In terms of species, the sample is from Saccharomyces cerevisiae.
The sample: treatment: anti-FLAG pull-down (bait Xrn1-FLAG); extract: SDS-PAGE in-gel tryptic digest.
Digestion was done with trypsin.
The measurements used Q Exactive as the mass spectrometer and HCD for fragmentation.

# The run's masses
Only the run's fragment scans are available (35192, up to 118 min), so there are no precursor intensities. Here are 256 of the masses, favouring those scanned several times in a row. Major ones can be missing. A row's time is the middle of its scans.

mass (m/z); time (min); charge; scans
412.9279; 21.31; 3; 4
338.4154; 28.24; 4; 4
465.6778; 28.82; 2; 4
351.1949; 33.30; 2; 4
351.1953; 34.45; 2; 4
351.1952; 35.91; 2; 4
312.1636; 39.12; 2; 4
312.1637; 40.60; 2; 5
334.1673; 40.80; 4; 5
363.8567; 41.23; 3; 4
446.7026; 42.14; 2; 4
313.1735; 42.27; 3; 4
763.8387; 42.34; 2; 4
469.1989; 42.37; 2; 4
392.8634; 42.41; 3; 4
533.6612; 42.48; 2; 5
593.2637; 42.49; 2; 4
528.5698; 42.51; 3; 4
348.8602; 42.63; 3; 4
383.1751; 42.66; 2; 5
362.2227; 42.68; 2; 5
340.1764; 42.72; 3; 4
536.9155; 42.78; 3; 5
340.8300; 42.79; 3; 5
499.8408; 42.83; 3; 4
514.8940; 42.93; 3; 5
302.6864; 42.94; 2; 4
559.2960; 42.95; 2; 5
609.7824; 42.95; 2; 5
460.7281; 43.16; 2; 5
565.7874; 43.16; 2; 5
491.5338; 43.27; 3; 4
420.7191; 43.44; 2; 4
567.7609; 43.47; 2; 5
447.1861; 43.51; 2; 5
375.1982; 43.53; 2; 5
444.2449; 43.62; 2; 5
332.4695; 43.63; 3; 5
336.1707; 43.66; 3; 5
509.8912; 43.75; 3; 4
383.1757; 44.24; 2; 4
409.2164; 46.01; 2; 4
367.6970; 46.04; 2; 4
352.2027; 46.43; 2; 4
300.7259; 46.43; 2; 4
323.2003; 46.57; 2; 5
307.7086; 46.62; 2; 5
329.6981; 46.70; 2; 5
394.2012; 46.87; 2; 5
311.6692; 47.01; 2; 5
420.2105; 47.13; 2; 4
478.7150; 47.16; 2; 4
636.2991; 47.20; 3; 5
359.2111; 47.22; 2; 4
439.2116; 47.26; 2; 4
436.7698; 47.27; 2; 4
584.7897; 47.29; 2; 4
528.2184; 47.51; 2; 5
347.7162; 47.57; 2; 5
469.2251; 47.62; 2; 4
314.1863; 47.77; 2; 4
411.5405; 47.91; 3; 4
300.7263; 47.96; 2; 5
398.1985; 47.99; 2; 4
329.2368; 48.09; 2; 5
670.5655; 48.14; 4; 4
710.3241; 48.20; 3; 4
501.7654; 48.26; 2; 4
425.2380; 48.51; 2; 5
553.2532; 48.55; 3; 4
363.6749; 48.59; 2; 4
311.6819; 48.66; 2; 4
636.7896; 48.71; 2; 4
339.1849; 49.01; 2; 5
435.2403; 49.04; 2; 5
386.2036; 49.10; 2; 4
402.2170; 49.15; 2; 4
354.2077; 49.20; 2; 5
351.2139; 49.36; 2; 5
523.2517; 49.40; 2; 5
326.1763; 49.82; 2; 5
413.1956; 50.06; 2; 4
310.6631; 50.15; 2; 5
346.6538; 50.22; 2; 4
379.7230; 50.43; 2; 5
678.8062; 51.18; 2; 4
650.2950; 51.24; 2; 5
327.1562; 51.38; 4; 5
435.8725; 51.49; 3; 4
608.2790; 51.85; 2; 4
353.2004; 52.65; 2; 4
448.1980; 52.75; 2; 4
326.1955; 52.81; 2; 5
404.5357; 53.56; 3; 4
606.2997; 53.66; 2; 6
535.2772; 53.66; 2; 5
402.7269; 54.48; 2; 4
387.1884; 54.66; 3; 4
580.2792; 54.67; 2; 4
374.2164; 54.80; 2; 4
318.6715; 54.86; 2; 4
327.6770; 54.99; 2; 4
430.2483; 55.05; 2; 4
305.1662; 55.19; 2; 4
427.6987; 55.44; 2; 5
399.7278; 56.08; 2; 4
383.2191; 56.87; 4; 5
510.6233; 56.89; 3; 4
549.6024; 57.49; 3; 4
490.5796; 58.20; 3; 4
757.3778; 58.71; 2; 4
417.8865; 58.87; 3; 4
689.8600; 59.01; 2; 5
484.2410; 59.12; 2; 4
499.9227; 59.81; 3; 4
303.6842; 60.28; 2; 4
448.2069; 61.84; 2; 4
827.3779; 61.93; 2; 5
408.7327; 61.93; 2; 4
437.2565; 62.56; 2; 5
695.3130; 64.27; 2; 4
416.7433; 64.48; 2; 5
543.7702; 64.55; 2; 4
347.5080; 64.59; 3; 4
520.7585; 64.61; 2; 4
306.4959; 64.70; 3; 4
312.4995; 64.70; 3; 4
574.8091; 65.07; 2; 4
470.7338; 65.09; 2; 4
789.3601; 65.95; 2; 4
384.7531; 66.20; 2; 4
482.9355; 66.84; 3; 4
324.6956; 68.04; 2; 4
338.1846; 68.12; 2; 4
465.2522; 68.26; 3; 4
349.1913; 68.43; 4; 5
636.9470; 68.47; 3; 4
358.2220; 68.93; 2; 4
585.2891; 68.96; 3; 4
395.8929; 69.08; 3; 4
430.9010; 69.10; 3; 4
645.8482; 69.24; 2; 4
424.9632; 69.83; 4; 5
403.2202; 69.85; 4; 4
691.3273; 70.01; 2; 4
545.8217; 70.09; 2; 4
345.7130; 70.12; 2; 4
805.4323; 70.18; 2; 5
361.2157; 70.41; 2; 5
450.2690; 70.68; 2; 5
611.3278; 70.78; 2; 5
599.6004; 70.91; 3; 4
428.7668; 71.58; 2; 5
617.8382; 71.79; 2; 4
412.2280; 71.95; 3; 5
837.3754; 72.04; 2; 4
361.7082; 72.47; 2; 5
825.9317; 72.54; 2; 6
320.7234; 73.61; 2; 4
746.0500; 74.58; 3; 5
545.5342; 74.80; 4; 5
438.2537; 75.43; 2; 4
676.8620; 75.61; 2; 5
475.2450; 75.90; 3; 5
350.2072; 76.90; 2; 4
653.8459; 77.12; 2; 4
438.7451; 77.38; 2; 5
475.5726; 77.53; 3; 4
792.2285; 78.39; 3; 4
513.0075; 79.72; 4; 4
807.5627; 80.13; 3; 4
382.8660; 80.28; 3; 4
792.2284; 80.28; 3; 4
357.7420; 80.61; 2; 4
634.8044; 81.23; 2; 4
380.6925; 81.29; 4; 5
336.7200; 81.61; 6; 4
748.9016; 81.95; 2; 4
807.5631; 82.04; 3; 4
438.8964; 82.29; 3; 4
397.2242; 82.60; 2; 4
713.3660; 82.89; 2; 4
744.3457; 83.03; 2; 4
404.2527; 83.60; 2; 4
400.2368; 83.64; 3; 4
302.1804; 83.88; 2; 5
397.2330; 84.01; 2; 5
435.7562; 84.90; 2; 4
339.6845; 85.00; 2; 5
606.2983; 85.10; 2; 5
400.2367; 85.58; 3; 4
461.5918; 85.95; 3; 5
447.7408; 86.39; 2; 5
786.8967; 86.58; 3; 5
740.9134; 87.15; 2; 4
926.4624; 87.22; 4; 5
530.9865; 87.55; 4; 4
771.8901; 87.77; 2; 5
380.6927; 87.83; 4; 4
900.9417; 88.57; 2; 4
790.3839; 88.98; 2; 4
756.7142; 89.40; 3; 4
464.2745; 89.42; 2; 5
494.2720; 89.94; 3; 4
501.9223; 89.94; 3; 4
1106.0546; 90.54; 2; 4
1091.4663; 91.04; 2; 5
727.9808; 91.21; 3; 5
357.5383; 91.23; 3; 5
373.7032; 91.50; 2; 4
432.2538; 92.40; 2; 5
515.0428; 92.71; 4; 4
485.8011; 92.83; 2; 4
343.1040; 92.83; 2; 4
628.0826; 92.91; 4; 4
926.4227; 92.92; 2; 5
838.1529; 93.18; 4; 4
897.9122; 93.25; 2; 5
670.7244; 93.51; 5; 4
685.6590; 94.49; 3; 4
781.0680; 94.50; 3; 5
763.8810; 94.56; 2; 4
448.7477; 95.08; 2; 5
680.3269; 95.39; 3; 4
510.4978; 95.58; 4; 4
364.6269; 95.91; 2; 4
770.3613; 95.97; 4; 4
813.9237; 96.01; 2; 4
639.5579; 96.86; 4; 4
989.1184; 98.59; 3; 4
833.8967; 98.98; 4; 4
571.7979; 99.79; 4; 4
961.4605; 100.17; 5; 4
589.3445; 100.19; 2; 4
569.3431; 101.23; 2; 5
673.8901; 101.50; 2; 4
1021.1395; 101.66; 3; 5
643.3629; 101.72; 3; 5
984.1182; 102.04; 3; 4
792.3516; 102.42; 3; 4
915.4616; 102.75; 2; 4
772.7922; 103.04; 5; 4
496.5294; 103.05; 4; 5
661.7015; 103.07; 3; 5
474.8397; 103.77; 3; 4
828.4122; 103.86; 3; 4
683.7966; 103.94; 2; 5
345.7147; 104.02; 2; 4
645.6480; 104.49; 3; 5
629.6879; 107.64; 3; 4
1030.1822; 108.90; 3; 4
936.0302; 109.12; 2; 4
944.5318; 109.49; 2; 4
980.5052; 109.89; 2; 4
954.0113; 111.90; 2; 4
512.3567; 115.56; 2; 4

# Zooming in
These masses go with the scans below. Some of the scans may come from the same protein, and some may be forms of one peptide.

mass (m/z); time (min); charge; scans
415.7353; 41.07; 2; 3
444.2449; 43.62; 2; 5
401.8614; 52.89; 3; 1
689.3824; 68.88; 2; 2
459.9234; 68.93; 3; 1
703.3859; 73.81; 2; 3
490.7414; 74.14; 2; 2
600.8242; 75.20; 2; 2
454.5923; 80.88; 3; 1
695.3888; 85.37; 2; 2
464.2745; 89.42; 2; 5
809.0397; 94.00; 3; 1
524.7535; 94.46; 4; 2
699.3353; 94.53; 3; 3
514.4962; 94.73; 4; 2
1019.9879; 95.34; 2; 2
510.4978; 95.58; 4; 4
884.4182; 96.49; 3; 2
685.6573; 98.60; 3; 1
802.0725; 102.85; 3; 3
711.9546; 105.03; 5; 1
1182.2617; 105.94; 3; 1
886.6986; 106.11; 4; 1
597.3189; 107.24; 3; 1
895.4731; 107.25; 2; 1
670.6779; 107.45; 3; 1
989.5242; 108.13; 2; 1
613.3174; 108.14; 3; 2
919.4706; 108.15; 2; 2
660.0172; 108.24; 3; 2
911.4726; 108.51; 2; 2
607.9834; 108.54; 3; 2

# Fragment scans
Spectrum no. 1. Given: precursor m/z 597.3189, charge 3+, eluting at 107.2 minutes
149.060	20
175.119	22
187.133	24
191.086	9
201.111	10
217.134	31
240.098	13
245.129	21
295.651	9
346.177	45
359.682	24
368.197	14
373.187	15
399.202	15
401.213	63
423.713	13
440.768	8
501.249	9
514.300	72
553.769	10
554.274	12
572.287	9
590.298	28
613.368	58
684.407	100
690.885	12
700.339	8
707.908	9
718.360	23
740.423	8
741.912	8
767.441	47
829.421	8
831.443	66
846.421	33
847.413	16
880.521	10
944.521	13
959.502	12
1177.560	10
Fragment matches: 175.119: y1; 401.213: y3; 201.111: y3++; 514.300: y4; 613.368: y5; 684.407: y6; 831.443: y7; 944.521: y8; 245.129: b2; 346.177: b3; 590.298: b5; 718.360: b6; 846.421: b7; 959.502: b8; 1177.560: b10; 767.441: y7-CH4SO; 880.521: y8-CH4SO; 572.287: b5-H2O; 700.339: b6-H2O; 217.134: a2; 373.187: int(PFQ); 501.249: int(PFQQ)
Candidates:
  PFTPFQQLM(+15.99)AVLPER (0.99)

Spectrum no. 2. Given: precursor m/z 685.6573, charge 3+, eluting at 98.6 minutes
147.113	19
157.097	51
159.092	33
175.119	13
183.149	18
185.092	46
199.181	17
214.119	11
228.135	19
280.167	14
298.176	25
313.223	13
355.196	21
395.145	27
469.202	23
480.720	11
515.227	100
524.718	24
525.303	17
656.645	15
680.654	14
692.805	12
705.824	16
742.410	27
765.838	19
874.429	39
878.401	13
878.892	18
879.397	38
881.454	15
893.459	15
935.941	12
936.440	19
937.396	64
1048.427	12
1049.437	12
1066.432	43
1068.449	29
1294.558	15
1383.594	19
Fragment matches: 147.113: y1; 1068.449: y8; 1383.594: y11; 765.838: y12++; 879.397: y15++; 935.941: y16++; 656.645: y17+++; 185.092: b2; 298.176: b3; 355.196: b4; 525.303: b6; 874.429: b9; 280.167: b3-H2O; 157.097: a2; 228.135: int(LGG); 936.440: y16++ iso1
Candidates:
  SPLGGIFSDIEH(+15.99)NHC(+57.02)VEK (0.20)
  SPLGGIFSDIEHNH(+15.99)C(+57.02)VEK (0.20)
The doubt is over which residue is modified.

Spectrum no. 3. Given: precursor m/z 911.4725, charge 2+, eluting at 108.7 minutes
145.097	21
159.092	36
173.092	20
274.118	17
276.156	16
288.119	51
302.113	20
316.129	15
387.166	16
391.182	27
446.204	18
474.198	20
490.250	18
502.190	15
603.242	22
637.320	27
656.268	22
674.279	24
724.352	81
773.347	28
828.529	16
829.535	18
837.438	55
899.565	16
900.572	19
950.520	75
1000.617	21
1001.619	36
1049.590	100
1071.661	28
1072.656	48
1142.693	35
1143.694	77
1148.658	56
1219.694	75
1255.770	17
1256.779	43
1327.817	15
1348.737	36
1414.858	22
Fragment matches: 276.156: y2; 391.182: y3; 490.250: y4; 637.320: y5; 724.352: y6; 837.438: y7; 950.520: y8; 1049.590: y9; 1148.658: y10; 1219.694: y11; 1348.737: y12; 173.092: b2; 288.119: b3; 474.198: b4; 603.242: b5; 674.279: b6; 773.347: b7; 656.268: b6-H2O; 145.097: a2; 446.204: a4; 274.118: int(DW-CO); 302.113: int(DW); 316.129: int(WE); 387.166: int(WEA); 159.092: immonium W
Candidates:
  TADWEAVVLISFVDEK (0.99)

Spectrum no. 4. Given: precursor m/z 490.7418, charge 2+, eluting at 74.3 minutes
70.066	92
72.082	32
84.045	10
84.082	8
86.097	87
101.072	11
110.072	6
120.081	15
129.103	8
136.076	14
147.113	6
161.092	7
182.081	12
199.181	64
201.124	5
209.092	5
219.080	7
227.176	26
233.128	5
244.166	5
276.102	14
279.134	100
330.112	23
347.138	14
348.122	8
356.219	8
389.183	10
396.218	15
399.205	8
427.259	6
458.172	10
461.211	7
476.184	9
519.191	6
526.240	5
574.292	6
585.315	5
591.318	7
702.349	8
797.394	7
Fragment matches: 182.081: y1; 279.134: y2; 227.176: b2; 356.219: b3; 427.259: b4; 574.292: b5; 702.349: b6; 389.183: y3-H2O; 199.181: a2; 219.080: int(AM(+15.99)); 276.102: int(M(+15.99)Q); 330.112: int(EAM(+15.99)-H2O); 347.138: int(AM(+15.99)Q); 348.122: int(EAM(+15.99)); 461.211: int(IEAM(+15.99)); 476.184: int(EAM(+15.99)Q); 70.066: immonium P; 84.045: immonium E-H2O; 86.097: immonium L/I; 101.072: immonium Q; 136.076: immonium Y
Candidates:
  LIEAM(+15.99)QPY (0.99)

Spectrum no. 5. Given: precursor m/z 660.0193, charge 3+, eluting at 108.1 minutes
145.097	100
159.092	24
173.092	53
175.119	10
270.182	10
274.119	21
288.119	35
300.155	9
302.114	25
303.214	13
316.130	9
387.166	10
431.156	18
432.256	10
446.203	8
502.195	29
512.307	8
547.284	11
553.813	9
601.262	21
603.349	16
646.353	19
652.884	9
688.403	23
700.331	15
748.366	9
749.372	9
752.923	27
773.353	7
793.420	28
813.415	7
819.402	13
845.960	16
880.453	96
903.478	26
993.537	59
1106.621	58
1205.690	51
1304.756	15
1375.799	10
Relative to scan 3, this peptide measures about 156.11 Da heavier. Shared peaks include scan 3's b2, b3 and b7. Moved by the same mass: that scan's y2 to 432.256 (y3 here), y3 to 547.284 (y4 here), y4 to 646.353 (y5 here), y5 to 793.420 (y6 here), y6 to 880.453 (y7 here).
Fragment matches: 175.119: y1; 303.214: y2; 432.256: y3; 547.284: y4; 646.353: y5; 793.420: y6; 880.453: y7; 993.537: y8; 1106.621: y9; 553.813: y9++; 1205.690: y10; 603.349: y10++; 1304.756: y11; 652.884: y11++; 1375.799: y12; 688.403: y12++; 752.923: y13++; 845.960: y14++; 903.478: y15++; 173.092: b2; 288.119: b3; 773.353: b7; 145.097: a2; 270.182: int(AVV); 274.119: int(DW-CO); 300.155: int(EAV); 302.114: int(DW); 316.130: int(WE); 387.166: int(WEA); 431.156: int(DWE); 502.195: int(ADWE); 159.092: immonium W
Candidates:
  TADWEAVVLISFVDEKR (0.90)

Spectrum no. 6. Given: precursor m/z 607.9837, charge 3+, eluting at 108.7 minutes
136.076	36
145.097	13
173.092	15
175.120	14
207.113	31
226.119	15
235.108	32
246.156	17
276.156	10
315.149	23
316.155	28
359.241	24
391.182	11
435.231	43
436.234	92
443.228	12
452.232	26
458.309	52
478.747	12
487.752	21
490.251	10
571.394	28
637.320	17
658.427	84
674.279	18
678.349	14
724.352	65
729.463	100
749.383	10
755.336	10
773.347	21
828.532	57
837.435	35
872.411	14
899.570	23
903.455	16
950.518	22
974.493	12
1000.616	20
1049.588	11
The same neutral mass as scan 3, in a different charge state and at about the same time. Shared peaks include scan 3's y2, y3, y4, y5, y6, y7, y8 and y9.
Fragment matches: 276.156: y2; 391.182: y3; 490.251: y4; 637.320: y5; 724.352: y6; 837.435: y7; 950.518: y8; 1049.588: y9; 173.092: b2; 674.279: b6; 773.347: b7; 872.411: b8; 755.336: b7-H2O; 145.097: a2
Candidates:
  TADWEAVVLISFVDEK (0.99)

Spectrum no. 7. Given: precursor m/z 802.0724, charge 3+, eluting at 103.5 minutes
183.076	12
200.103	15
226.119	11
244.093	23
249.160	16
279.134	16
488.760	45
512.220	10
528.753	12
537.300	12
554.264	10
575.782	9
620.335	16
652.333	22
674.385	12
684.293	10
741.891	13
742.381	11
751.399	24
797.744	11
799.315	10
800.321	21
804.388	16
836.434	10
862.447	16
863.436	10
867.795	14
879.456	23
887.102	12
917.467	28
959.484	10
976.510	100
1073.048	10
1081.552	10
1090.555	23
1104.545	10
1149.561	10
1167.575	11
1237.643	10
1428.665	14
Fragment matches: 537.300: y4; 652.333: y5; 751.399: y6; 879.456: y7; 976.510: y8; 488.760: y8++; 1090.555: y9; 1237.643: y10; 244.093: b2; 804.388: b7; 917.467: b8; 1167.575: b10; 1428.665: b12; 862.447: y7-NH3; 959.484: y8-NH3; 1149.561: b10-H2O; 575.782: b10-NH3++; 226.119: int(PQ)
Candidates:
  N(+0.98)QFGKDLIYSFNPQVDNLYK (0.40)
  N(+0.98)QFGKDLIYSFNPQVDNIYK (0.40)
  NQ(+0.98)FGKDLIYSFNPQVDNLYK (0.05)

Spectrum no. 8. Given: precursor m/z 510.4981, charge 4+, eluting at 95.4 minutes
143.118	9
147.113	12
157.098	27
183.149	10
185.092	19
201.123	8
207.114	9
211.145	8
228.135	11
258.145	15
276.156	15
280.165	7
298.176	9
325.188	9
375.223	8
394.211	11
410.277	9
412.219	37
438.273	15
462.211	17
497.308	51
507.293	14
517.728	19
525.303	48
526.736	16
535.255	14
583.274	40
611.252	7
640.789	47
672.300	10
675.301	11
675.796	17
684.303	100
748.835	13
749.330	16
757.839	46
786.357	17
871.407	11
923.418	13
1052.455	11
Fragment matches: 147.113: y1; 276.156: y2; 375.223: y3; 535.255: y4; 786.357: y6; 923.418: y7; 462.211: y7++; 1052.455: y8; 526.736: y8++; 583.274: y9++; 640.789: y10++; 684.303: y11++; 757.839: y12++; 871.407: y15++; 185.092: b2; 298.176: b3; 412.219: b5; 525.303: b6; 258.145: y2-H2O; 517.728: y8-H2O++; 675.301: y11-H2O++; 675.796: y11-NH3++; 748.835: y12-H2O++; 749.330: y12-NH3++; 280.165: b3-H2O; 394.211: b5-H2O; 507.293: b6-H2O; 157.098: a2; 497.308: a6; 183.149: int(PL-CO); 211.145: int(PL); 228.135: int(LGG); 325.188: int(PLGG); 438.273: int(PLGGI)
Candidates:
  SPLGGIFSDIEHNHC(+57.02)VEK (0.99)

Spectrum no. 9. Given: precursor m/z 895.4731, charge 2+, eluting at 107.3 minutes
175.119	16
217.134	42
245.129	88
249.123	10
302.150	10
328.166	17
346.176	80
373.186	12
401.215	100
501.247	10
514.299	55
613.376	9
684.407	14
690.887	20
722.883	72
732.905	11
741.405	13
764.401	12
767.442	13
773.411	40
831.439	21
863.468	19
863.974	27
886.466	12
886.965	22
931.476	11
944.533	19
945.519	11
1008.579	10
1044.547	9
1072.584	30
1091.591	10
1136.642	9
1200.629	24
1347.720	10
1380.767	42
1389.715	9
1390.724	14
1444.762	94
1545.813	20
Same neutral mass as scan 1, at another charge and at about the same time. Shared peaks include scan 1's b2, b3, y1, y3, y4, y6, y7 and y8.
Fragment matches: 175.119: y1; 401.215: y3; 514.299: y4; 684.407: y6; 831.439: y7; 944.533: y8; 1072.584: y9; 1347.720: y11; 1444.762: y12; 722.883: y12++; 1545.813: y13; 773.411: y13++; 245.129: b2; 346.176: b3; 1389.715: b12; 767.442: y7-CH4SO; 1008.579: y9-CH4SO; 1136.642: y10-CH4SO; 1380.767: y12-CH4SO; 690.887: y12-CH4SO++; 741.405: y13-CH4SO++; 764.401: y13-H2O++; 328.166: b3-H2O; 217.134: a2; 863.468: parent-CH4SO++; 886.466: parent-H2O++; 249.123: int(FT); 373.186: int(PFQ); 501.247: int(PFQQ); 863.974: parent-CH4SO++ iso1; 886.965: parent-H2O++ iso1; 1390.724: b12 iso1
Candidates:
  PFTPFQQLM(+15.99)AVLPER (0.99)

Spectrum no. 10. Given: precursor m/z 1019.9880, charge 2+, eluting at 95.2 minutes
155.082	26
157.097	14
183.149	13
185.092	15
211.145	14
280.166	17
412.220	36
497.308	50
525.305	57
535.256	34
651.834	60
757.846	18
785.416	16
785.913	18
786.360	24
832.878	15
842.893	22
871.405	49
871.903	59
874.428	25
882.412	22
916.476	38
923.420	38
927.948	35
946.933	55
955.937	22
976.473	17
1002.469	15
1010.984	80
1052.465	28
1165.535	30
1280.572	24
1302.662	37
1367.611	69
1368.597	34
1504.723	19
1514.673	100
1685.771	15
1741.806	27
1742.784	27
The same neutral mass as scan 8, in a different charge state and at about the same time. Shared peaks include that scan's b5, b6, y4, y6, y7, y8, y12++ and y15++.
Fragment matches: 535.256: y4; 786.360: y6; 923.420: y7; 1052.465: y8; 1165.535: y9; 1280.572: y10; 1367.611: y11; 1514.673: y12; 757.846: y12++; 842.893: y14++; 1741.806: y15; 871.405: y15++; 927.948: y16++; 976.473: y17++; 185.092: b2; 412.220: b5; 525.305: b6; 874.428: b9; 1504.723: b14; 832.878: b15++; 882.412: b16++; 946.933: b17++; 280.166: b3-H2O; 157.097: a2; 497.308: a6; 1010.984: parent-H2O++; 183.149: int(PL-CO); 211.145: int(PL); 871.903: y15++ iso1
Candidates:
  SPLGGIFSDIEHNHC(+57.02)VEK (0.99)

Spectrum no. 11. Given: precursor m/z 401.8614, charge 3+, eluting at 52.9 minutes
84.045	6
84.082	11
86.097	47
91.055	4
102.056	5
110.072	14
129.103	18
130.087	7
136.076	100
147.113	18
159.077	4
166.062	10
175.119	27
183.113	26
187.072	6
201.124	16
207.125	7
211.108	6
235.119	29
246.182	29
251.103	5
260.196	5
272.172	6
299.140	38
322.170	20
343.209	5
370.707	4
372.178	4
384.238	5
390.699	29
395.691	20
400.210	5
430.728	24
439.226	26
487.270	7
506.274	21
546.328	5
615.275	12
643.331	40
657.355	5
Fragment matches: 175.119: y1; 272.172: y2; 343.209: y3; 506.274: y4; 643.331: y5; 322.170: y5++; 390.699: y6++; 439.226: y7++; 299.140: a2; 207.125: int(PH-CO); 235.119: int(PH); 372.178: int(PHH); 110.072: immonium H; 136.076: immonium Y
Candidates:
  YYPHHYAPR (0.99)

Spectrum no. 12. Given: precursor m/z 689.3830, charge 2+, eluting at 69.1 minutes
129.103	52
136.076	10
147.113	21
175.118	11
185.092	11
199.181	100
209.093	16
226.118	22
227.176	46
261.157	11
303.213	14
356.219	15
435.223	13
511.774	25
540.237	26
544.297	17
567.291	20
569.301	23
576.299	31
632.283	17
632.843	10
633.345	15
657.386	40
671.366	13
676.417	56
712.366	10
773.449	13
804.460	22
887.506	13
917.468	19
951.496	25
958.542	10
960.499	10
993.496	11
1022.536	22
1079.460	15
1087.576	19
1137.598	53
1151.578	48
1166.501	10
Compared with scan 4, the neutral mass is about 397.28 Da heavier. The peaks in common include that scan's b2 and b3. Shifted by that mass: that scan's y2 to 676.417 (y5 here).
Fragment matches: 147.113: y1; 303.213: y2; 676.417: y5; 804.460: y6; 951.496: y7; 1022.536: y8; 511.774: y8++; 1151.578: y9; 576.299: y9++; 632.843: y10++; 227.176: b2; 356.219: b3; 129.103: y1-H2O; 887.506: y7-CH4SO; 958.542: y8-CH4SO; 544.297: y9-CH4SO++; 567.291: y9-H2O++; 199.181: a2; 226.118: int(QP); 136.076: immonium Y; 633.345: y10++ iso1
Candidates:
  LIEAM(+15.99)QPYLRK (0.99)

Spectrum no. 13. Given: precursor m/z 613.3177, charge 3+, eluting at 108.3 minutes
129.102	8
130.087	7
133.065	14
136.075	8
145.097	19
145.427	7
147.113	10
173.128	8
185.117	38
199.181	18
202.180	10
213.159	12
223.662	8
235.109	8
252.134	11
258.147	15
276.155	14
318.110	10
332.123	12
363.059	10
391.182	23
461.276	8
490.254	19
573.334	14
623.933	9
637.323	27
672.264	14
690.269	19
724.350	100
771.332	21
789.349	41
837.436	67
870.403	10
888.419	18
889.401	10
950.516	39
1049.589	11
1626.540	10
Fragment matches: 147.113: y1; 276.155: y2; 391.182: y3; 490.254: y4; 637.323: y5; 724.350: y6; 837.436: y7; 950.516: y8; 1049.589: y9; 690.269: b6; 789.349: b7; 888.419: b8; 129.102: y1-H2O; 130.087: y1-NH3; 258.147: y2-H2O; 672.264: b6-H2O; 771.332: b7-H2O; 870.403: b8-H2O; 145.097: a2; 213.159: int(VL); 235.109: int(SF); 318.110: int(DW(+15.99)); 332.123: int(W(+15.99)E); 461.276: int(LISF)
Candidates:
  TADW(+15.99)EAVVLISFVDEK (0.35)

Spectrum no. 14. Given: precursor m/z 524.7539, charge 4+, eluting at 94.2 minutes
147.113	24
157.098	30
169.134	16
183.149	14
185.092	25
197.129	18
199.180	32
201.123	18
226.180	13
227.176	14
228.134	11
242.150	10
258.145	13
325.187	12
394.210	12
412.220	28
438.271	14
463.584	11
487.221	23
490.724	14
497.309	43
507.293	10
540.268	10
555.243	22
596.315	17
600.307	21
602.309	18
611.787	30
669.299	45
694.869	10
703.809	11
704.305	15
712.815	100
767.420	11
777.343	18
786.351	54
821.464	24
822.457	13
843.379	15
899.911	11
Relative to scan 8, the neutral mass is about 57.02 Da heavier. The peaks in common include that scan's b2, b5 and y1. Moved by the same mass, divided by the ion's charge: scan 8's y6 to 843.379, y7++ to 490.724, y8++ to 555.243, y9++ to 611.787, y10++ to 669.299.
Fragment matches: 147.113: y1; 843.379: y6; 490.724: y7++; 555.243: y8++; 611.787: y9++; 669.299: y10++; 712.815: y11++; 786.351: y12++; 899.911: y15++; 185.092: b2; 412.220: b5; 258.145: y2-H2O; 703.809: y11-H2O++; 704.305: y11-NH3++; 777.343: y12-H2O++; 394.210: b5-H2O; 507.293: b6-H2O; 157.098: a2; 228.134: int(LGG); 325.187: int(PLGG); 438.271: int(PLGGI)
Candidates:
  SPLGGIFSDIEHNH(+57.02)C(+57.02)VEK (0.70)

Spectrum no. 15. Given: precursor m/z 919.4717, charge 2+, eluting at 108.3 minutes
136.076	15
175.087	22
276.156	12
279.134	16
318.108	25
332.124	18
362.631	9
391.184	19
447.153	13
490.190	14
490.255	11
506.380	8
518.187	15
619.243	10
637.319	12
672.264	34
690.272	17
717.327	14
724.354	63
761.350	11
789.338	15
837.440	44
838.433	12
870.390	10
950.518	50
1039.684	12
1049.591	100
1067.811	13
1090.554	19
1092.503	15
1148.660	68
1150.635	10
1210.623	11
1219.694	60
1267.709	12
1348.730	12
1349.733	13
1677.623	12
Fragment matches: 276.156: y2; 391.184: y3; 490.255: y4; 637.319: y5; 724.354: y6; 837.440: y7; 950.518: y8; 1049.591: y9; 1148.660: y10; 1219.694: y11; 1348.730: y12; 490.190: b4; 619.243: b5; 690.272: b6; 789.338: b7; 672.264: b6-H2O; 870.390: b8-H2O; 761.350: a7; 318.108: int(DW(+15.99)); 332.124: int(W(+15.99)E); 447.153: int(DW(+15.99)E); 518.187: int(ADW(+15.99)E); 1349.733: y12 iso1
Candidates:
  TADW(+15.99)EAVVLISFVDEK (0.40)

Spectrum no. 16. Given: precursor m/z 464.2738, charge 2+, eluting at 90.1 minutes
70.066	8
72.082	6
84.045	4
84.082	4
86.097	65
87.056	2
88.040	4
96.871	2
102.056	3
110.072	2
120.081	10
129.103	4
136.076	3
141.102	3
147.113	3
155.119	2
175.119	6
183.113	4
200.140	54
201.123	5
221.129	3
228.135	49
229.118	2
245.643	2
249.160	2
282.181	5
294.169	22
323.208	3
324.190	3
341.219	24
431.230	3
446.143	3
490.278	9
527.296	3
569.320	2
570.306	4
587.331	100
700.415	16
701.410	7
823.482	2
Fragment matches: 175.119: y1; 490.278: y4; 245.643: y4++; 587.331: y5; 294.169: y5++; 700.415: y6; 228.135: b2; 341.219: b3; 570.306: y5-NH3; 323.208: b3-H2O; 324.190: b3-NH3; 87.056: a1; 200.140: a2; 70.066: immonium P; 86.097: immonium L/I; 120.081: immonium F
Candidates:
  NLIPPAFR (0.95)

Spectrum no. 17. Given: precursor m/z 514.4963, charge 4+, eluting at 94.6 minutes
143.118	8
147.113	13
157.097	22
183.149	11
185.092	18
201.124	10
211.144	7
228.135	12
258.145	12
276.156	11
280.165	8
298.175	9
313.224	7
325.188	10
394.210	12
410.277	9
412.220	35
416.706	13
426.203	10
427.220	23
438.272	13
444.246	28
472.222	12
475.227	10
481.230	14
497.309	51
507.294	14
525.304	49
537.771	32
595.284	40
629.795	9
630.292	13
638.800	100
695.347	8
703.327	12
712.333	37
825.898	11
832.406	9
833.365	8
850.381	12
Fragment matches: 147.113: y1; 276.156: y2; 185.092: b2; 298.175: b3; 412.220: b5; 525.304: b6; 258.145: y2-H2O; 280.165: b3-H2O; 394.210: b5-H2O; 507.294: b6-H2O; 157.097: a2; 497.309: a6; 228.135: int(LGG); 325.188: int(PLGG); 438.272: int(PLGGI)
Candidates:
  SPLGGIFSDIEHNH(+15.99)C(+57.02)VEK (0.20)
  SPLGGIFSDIEH(+15.99)NHC(+57.02)VEK (0.20)
The doubt is over which residue is modified.

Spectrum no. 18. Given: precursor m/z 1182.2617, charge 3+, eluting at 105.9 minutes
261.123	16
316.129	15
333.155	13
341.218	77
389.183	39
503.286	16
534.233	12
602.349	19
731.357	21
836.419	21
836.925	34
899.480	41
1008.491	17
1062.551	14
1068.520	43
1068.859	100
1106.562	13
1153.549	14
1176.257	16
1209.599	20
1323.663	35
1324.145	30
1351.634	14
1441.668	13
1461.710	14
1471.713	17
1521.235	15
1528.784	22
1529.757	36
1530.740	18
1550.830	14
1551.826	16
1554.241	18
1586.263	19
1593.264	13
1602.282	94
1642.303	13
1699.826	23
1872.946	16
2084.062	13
Fragment matches: 503.286: y4; 602.349: y5; 899.480: y8; 1062.551: y9; 1209.599: y10; 1461.710: y12; 731.357: y12++; 836.419: y14++; 1008.491: y17++; 1602.282: y27++; 1068.520: y27+++; 341.218: b3; 1528.784: b13; 1872.946: b16; 1471.713: b25++; 1521.235: b26++; 1593.264: y27-H2O++; 1176.257: parent-NH3+++; 261.123: int(YP); 836.925: y14++ iso1; 1068.859: y27+++ iso1
Candidates:
  NLIPPAFRPLMYDEQSPIHDFYPAEVQLDK isolated at M+1 (0.90)

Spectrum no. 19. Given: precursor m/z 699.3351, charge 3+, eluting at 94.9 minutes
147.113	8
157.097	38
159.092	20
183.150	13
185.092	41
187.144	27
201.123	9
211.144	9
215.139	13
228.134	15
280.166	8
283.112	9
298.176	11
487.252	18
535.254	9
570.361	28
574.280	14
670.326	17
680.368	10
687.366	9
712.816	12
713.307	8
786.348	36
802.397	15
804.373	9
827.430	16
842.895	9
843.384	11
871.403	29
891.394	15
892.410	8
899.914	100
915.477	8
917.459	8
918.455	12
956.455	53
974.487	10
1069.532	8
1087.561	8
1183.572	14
Fragment matches: 147.113: y1; 535.254: y4; 843.384: y6; 712.816: y11++; 786.348: y12++; 842.895: y13++; 871.403: y14++; 899.914: y15++; 956.455: y16++; 670.326: y17+++; 185.092: b2; 298.176: b3; 891.394: y15-NH3++; 280.166: b3-H2O; 157.097: a2; 183.150: int(PL-CO); 211.144: int(PL); 228.134: int(LGG)
Candidates:
  SPLGGIFSDIEHNH(+57.02)C(+57.02)VEK (0.35)

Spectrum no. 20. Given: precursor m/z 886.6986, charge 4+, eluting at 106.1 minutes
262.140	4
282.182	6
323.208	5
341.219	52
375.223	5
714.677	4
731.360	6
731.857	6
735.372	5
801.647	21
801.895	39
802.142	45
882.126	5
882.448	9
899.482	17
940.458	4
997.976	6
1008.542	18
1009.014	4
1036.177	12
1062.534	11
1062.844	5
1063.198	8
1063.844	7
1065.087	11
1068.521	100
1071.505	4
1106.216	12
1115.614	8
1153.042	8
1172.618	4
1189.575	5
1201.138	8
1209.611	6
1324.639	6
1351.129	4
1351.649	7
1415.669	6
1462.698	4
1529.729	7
Fragment matches: 262.140: y2; 375.223: y3; 899.482: y8; 1209.611: y10; 1324.639: y11; 731.360: y12++; 1036.177: y26+++; 1068.521: y27+++; 801.647: y27++++; 1106.216: y28+++; 341.219: b3; 323.208: b3-H2O; 1462.698: b25-H2O++; 731.857: y12++ iso1; 801.895: y27++++ iso1; 802.142: y27++++ iso2
Candidates:
  NLIPPAFRPLMYDEQSPIHDFYPAEVQLDK (0.90)

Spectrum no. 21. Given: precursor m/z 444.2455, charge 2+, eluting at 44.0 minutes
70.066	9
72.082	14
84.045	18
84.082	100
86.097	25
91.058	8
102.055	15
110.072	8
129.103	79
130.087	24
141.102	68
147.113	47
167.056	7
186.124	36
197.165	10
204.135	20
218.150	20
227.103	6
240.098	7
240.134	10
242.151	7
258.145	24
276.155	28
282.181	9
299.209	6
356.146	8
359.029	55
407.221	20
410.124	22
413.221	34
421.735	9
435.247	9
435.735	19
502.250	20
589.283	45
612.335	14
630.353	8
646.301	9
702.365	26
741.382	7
Fragment matches: 147.113: y1; 276.155: y2; 502.250: y4; 589.283: y5; 702.365: y6; 299.209: b2; 242.151: b4++; 612.335: b5; 741.382: b6; 129.103: y1-H2O; 130.087: y1-NH3; 258.145: y2-H2O; 282.181: b2-NH3; 435.247: parent-H2O++; 435.735: parent-NH3++; 356.146: int(PEE); 70.066: immonium P; 84.045: immonium E-H2O; 84.082: immonium K-NH3; 86.097: immonium L/I; 102.055: immonium E
Candidates:
  K(+57.02)LSPEEK (0.75)
  (+57.02)-KLSPEEK (0.15)
The doubt is over which residue is modified.

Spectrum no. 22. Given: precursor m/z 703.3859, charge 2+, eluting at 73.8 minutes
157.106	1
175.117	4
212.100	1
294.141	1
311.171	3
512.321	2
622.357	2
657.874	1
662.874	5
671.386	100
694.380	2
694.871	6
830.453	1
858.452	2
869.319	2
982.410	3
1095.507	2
Fragment matches: 175.117: y1; 512.321: b4; 858.452: b7; 830.453: a7; 671.386: parent-CH4SO++; 694.380: parent-H2O++; 694.871: parent-NH3++
Candidates:
  RLIEAM(+15.99)QPYLR (0.90)

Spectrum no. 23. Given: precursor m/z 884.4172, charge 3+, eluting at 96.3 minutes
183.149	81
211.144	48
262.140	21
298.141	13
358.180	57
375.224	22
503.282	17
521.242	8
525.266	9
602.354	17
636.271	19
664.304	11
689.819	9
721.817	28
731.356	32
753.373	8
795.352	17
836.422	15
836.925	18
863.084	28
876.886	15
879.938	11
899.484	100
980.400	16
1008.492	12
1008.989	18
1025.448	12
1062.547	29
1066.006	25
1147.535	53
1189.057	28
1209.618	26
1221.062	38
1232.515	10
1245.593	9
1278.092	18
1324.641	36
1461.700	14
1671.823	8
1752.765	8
Against scan 20, the neutral mass is about 892.54 Da lighter. The peaks in common include that scan's y2, y3, y8, y10, y11 and y12++.
Fragment matches: 262.140: y2; 375.224: y3; 503.282: y4; 602.354: y5; 899.484: y8; 1062.547: y9; 1209.618: y10; 1324.641: y11; 1461.700: y12; 731.356: y12++; 836.422: y14++; 879.938: y15++; 1008.492: y17++; 1066.006: y18++; 1147.535: y19++; 1221.062: y20++; 211.144: b2; 358.180: b3; 521.242: b4; 636.271: b5; 980.400: b8; 664.304: b11++; 721.817: b12++; 795.352: b13++; 1752.765: b14; 876.886: b14++; 1025.448: b17++; 1189.057: y20-CH4SO++; 183.149: a2; 863.084: parent-CH4SO+++; 298.141: int(PAE); 525.266: int(PAEVQ); 836.925: y14++ iso1; 1008.989: y17++ iso1
Candidates:
  PLM(+15.99)YDEQSPIHDFYPAEVQLDK (0.99)

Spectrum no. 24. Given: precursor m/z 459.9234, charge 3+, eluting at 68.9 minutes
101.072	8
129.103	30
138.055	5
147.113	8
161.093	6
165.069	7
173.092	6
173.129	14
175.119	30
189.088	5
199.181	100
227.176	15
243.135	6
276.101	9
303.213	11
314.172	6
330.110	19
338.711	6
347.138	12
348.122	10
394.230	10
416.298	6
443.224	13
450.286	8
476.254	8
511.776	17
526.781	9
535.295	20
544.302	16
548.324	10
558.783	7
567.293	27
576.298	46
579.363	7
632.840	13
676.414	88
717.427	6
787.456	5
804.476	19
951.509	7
Same neutral mass as scan 12, in a different charge state and at about the same time. Shared peaks include scan 12's y1, y2, y5, y6, y7, y8++, y9++ and y10++.
Fragment matches: 147.113: y1; 303.213: y2; 416.298: y3; 579.363: y4; 676.414: y5; 338.711: y5++; 804.476: y6; 951.509: y7; 476.254: y7++; 511.776: y8++; 576.298: y9++; 632.840: y10++; 227.176: b2; 129.103: y1-H2O; 394.230: y6-NH3++; 544.302: y9-CH4SO++; 567.293: y9-H2O++; 199.181: a2; 243.135: int(IE); 276.101: int(M(+15.99)Q); 314.172: int(IEA); 330.110: int(EAM(+15.99)-H2O); 347.138: int(AM(+15.99)Q); 348.122: int(EAM(+15.99)); 101.072: immonium Q
Candidates:
  LIEAM(+15.99)QPYLRK (0.99)

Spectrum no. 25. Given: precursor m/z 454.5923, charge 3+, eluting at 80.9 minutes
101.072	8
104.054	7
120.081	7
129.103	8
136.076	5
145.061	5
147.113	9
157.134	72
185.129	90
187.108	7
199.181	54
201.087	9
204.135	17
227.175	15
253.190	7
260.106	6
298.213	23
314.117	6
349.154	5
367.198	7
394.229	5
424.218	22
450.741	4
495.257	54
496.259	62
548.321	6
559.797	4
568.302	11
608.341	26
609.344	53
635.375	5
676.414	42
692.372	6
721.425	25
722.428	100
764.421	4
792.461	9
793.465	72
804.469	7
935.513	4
Against scan 24, this peptide measures about 15.99 Da lighter. Shared peaks include that scan's b2, y1, y5 and y6. Shifted by that mass, divided by the ion's charge: that scan's y7 to 935.513, y9++ to 568.302.
Fragment matches: 147.113: y1; 676.414: y5; 804.469: y6; 935.513: y7; 568.302: y9++; 227.175: b2; 129.103: y1-H2O; 394.229: y6-NH3++; 199.181: a2; 101.072: immonium Q; 104.054: immonium M; 136.076: immonium Y
Candidates:
  LIEAMQPYLRK (0.98)

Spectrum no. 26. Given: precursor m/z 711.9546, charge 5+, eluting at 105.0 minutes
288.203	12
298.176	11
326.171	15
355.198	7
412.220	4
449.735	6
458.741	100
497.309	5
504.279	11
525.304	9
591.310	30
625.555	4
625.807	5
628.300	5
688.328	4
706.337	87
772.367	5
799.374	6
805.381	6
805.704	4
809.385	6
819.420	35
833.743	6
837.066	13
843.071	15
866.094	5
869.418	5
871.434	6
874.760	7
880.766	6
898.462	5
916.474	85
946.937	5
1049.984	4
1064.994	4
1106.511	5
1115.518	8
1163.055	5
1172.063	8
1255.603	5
Relative to scan 8, the neutral mass is about 1516.77 Da heavier. Shared peaks include scan 8's b3, b5 and b6.
Fragment matches: 288.203: y2; 504.279: y4; 591.310: y5; 706.337: y6; 819.420: y7; 916.474: y8; 458.741: y8++; 298.176: b3; 355.198: b4; 412.220: b5; 525.304: b6; 946.937: b17++; 809.385: b21+++; 843.071: b22+++; 880.766: b23+++; 688.328: y6-H2O; 898.462: y8-H2O; 449.735: y8-H2O++; 497.309: a6; 326.171: int(PLD)
Candidates:
  SPLGGIFSDIEHNHC(+57.02)VEKEYITIPLDSSEIR (0.90)

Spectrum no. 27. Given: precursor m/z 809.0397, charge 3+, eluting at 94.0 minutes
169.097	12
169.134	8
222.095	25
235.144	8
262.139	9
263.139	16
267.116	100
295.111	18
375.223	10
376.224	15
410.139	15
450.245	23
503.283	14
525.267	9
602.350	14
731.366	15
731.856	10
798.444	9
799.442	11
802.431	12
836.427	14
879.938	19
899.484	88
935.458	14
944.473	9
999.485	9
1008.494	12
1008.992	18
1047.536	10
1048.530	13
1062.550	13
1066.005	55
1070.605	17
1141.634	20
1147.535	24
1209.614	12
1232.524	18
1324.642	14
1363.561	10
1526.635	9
Compared with scan 20, this peptide measures about 1118.67 Da lighter. Recurring here: scan 20's y2, y3, y8, y10 and y11.
Fragment matches: 262.139: y2; 375.223: y3; 503.283: y4; 602.350: y5; 802.431: y7; 899.484: y8; 450.245: y8++; 1062.550: y9; 1209.614: y10; 1324.642: y11; 836.427: y14++; 879.938: y15++; 1008.494: y17++; 1066.005: y18++; 1147.535: y19++; 295.111: b2; 410.139: b3; 1363.561: b11; 1526.635: b12; 935.458: y16-NH3++; 999.485: y17-H2O++; 267.116: a2; 169.097: int(PA); 525.267: int(PAEVQ); 1008.992: y17++ iso1
Candidates:
  MYDEQSPIHDFYPAEVQLDK (0.99)

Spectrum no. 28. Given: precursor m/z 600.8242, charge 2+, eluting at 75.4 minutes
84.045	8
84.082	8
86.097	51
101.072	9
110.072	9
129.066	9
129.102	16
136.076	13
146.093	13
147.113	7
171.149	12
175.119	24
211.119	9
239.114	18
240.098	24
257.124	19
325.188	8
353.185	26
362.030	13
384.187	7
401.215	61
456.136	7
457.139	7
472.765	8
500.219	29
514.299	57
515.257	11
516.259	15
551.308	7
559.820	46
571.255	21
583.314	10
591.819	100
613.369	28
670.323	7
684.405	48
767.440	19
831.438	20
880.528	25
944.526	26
Against scan 9, the neutral mass is about 589.30 Da lighter. Shared peaks include that scan's y1, y3, y4, y6, y7 and y8.
Fragment matches: 175.119: y1; 401.215: y3; 514.299: y4; 613.369: y5; 684.405: y6; 831.438: y7; 944.526: y8; 472.765: y8++; 257.124: b2; 384.187: y3-NH3; 767.440: y7-CH4SO; 880.528: y8-CH4SO; 239.114: b2-H2O; 240.098: b2-NH3; 353.185: b3-NH3; 500.219: b4-NH3; 571.255: b5-NH3; 670.323: b6-NH3; 101.072: a1; 591.819: parent-H2O++; 84.045: immonium E-H2O; 86.097: immonium L/I
Candidates:
  QQLM(+15.99)AVLPER (0.99)

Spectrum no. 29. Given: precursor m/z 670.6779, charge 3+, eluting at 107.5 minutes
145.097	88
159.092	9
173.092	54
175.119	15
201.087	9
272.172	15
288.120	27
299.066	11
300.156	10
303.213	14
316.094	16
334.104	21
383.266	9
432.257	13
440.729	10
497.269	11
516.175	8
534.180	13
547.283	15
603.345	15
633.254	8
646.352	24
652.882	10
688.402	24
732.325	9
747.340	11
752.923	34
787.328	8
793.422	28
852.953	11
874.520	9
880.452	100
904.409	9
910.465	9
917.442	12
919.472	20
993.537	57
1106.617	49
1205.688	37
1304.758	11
Relative to scan 5, the neutral mass is about 31.98 Da heavier. Shared peaks include that scan's y8, y9, y10, y10++, y11, y11++, y12++ and y13++. Shifted by that mass, divided by the ion's charge: that scan's y15++ to 919.472.
Fragment matches: 175.119: y1; 303.213: y2; 432.257: y3; 547.283: y4; 646.352: y5; 793.422: y6; 880.452: y7; 440.729: y7++; 993.537: y8; 497.269: y8++; 1106.617: y9; 1205.688: y10; 603.345: y10++; 1304.758: y11; 652.882: y11++; 688.402: y12++; 752.923: y13++; 919.472: y15++; 173.092: b2; 288.120: b3; 904.409: b8; 852.953: y14-H2O++; 910.465: y15-H2O++; 787.328: b7-H2O; 145.097: a2; 201.087: int(EA); 300.156: int(EAV); 334.104: int(DW(+31.99)); 383.266: int(AVVL); 534.180: int(ADW(+31.99)E); 159.092: immonium W
Candidates:
  TADW(+31.99)EAVVLISFVDEKR (0.90)

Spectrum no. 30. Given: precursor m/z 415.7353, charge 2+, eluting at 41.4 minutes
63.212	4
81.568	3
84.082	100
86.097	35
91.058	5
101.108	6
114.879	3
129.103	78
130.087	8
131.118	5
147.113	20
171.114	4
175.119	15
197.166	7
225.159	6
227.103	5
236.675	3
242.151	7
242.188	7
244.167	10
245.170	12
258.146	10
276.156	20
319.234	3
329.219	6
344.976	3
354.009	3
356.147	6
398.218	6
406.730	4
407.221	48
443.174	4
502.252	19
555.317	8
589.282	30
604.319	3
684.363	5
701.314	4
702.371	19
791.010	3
Fragment matches: 147.113: y1; 276.156: y2; 502.252: y4; 589.282: y5; 702.371: y6; 242.188: b2; 329.219: b3; 555.317: b5; 684.363: b6; 129.103: y1-H2O; 130.087: y1-NH3; 258.146: y2-H2O; 225.159: b2-NH3; 101.108: a1; 406.730: parent-H2O++; 407.221: parent-NH3++; 227.103: int(PE); 356.147: int(PEE); 84.082: immonium K-NH3; 86.097: immonium L/I
Candidates:
  KLSPEEK (0.99)

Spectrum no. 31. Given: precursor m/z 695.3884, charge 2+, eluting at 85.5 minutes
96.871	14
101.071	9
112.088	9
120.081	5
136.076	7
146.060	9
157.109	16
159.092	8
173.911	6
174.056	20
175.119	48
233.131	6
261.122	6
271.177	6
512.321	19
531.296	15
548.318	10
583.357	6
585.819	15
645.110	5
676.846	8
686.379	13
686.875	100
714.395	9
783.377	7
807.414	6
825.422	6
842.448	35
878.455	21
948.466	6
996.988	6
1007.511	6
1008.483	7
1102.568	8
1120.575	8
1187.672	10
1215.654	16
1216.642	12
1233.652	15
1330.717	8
Compared with scan 22, the neutral mass is about 15.99 Da lighter. Shared peaks include that scan's b4 and y1. Moved by the same mass: scan 22's b7 to 842.448.
Fragment matches: 175.119: y1; 548.318: y4; 807.414: y6; 878.455: y7; 1007.511: y8; 1120.575: y9; 1233.652: y10; 512.321: b4; 583.357: b5; 714.395: b6; 842.448: b7; 1102.568: b9; 1215.654: b10; 157.109: y1-H2O; 271.177: y2-NH3; 531.296: y4-NH3; 1216.642: y10-NH3; 825.422: b7-NH3; 686.379: parent-H2O++; 686.875: parent-NH3++; 261.122: int(PY); 101.071: immonium Q; 112.088: immonium R-NH3; 136.076: immonium Y
Candidates:
  RLIEAMQPYLR (0.99)

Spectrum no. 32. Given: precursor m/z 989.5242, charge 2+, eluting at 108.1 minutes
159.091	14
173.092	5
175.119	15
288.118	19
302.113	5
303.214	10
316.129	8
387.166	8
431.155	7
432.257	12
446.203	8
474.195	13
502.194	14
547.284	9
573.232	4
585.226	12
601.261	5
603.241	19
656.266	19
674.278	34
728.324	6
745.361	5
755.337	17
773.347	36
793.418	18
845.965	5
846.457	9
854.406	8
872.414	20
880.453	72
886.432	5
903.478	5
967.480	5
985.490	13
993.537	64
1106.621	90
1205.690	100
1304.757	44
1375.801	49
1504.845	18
The same neutral mass as scan 5, in a different charge state and at about the same time. Recurring here: scan 5's y7, y8, y9, y10, y11, y12, y14++ and y15++.
Fragment matches: 175.119: y1; 303.214: y2; 432.257: y3; 547.284: y4; 793.418: y6; 880.453: y7; 993.537: y8; 1106.621: y9; 1205.690: y10; 1304.757: y11; 1375.801: y12; 1504.845: y13; 845.965: y14++; 903.478: y15++; 173.092: b2; 288.118: b3; 474.195: b4; 603.241: b5; 674.278: b6; 773.347: b7; 872.414: b8; 585.226: b5-H2O; 656.266: b6-H2O; 755.337: b7-H2O; 854.406: b8-H2O; 967.480: b9-H2O; 446.203: a4; 302.113: int(DW); 316.129: int(WE); 387.166: int(WEA); 431.155: int(DWE); 502.194: int(ADWE); 159.091: immonium W
Candidates:
  TADWEAVVLISFVDEKR (0.90)

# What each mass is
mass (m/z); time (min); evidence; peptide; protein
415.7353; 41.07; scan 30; KLSPEEK; XRN1
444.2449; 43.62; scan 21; K(+57.02)LSPEEK (site uncertain); XRN1
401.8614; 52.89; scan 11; YYPHHYAPR; XRN1
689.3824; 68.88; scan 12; LIEAM(+15.99)QPYLRK; XRN1
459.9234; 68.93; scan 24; LIEAM(+15.99)QPYLRK; XRN1
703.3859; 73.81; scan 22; RLIEAM(+15.99)QPYLR; XRN1
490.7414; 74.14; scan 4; LIEAM(+15.99)QPY; XRN1
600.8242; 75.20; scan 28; QQLM(+15.99)AVLPER; XRN1
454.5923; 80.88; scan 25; LIEAMQPYLRK; XRN1
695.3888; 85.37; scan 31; RLIEAMQPYLR; XRN1
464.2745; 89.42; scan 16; NLIPPAFR; XRN1
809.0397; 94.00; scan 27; MYDEQSPIHDFYPAEVQLDK; XRN1
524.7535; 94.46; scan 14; SPLGGIFSDIEHNH(+57.02)C(+57.02)VEK (uncertain); XRN1, if the peptide is right
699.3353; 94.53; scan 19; SPLGGIFSDIEHNH(+57.02)C(+57.02)VEK (only a guess); XRN1, if the peptide is right
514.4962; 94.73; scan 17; SPLGGIFSDIEHNH(+15.99)C(+57.02)VEK (only a guess); XRN1, if the peptide is right
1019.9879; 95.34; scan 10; SPLGGIFSDIEHNHC(+57.02)VEK; XRN1
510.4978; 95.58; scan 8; SPLGGIFSDIEHNHC(+57.02)VEK; XRN1
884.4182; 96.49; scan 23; PLM(+15.99)YDEQSPIHDFYPAEVQLDK; XRN1
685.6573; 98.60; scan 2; SPLGGIFSDIEH(+15.99)NHC(+57.02)VEK (only a guess); XRN1, if the peptide is right
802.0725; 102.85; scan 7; N(+0.98)QFGKDLIYSFNPQVDNLYK (site uncertain); XRN1
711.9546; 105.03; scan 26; SPLGGIFSDIEHNHC(+57.02)VEKEYITIPLDSSEIR; XRN1
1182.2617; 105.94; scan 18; NLIPPAFRPLMYDEQSPIHDFYPAEVQLDK isolated at M+1; XRN1
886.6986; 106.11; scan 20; NLIPPAFRPLMYDEQSPIHDFYPAEVQLDK; XRN1
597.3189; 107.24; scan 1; PFTPFQQLM(+15.99)AVLPER; XRN1
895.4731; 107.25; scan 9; PFTPFQQLM(+15.99)AVLPER; XRN1
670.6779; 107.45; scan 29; TADW(+31.99)EAVVLISFVDEKR; XRN1
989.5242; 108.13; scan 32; TADWEAVVLISFVDEKR; XRN1
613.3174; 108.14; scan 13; TADW(+15.99)EAVVLISFVDEK (only a guess); XRN1, if the peptide is right
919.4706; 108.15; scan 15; TADW(+15.99)EAVVLISFVDEK (only a guess); XRN1, if the peptide is right
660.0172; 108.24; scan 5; TADWEAVVLISFVDEKR; XRN1
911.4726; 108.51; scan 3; TADWEAVVLISFVDEK; XRN1
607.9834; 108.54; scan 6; TADWEAVVLISFVDEK; XRN1

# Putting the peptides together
- Scans 1, 3, 4, 5, 6, 7, 8, 9, 10, 11, 12, 16, 18, 20, 21, 22, 23, 24, 25, 26, 27, 28, 29, 30, 31 and 32: 16 peptides of 5'-3' exoribonuclease 1 (XRN1, P22147). These scans cover residues 558-566, 585-599, 602-631, 635-668 and 671-721 of its 1528 residues. Scans 2, 13, 14, 15, 17 and 19 may belong here too.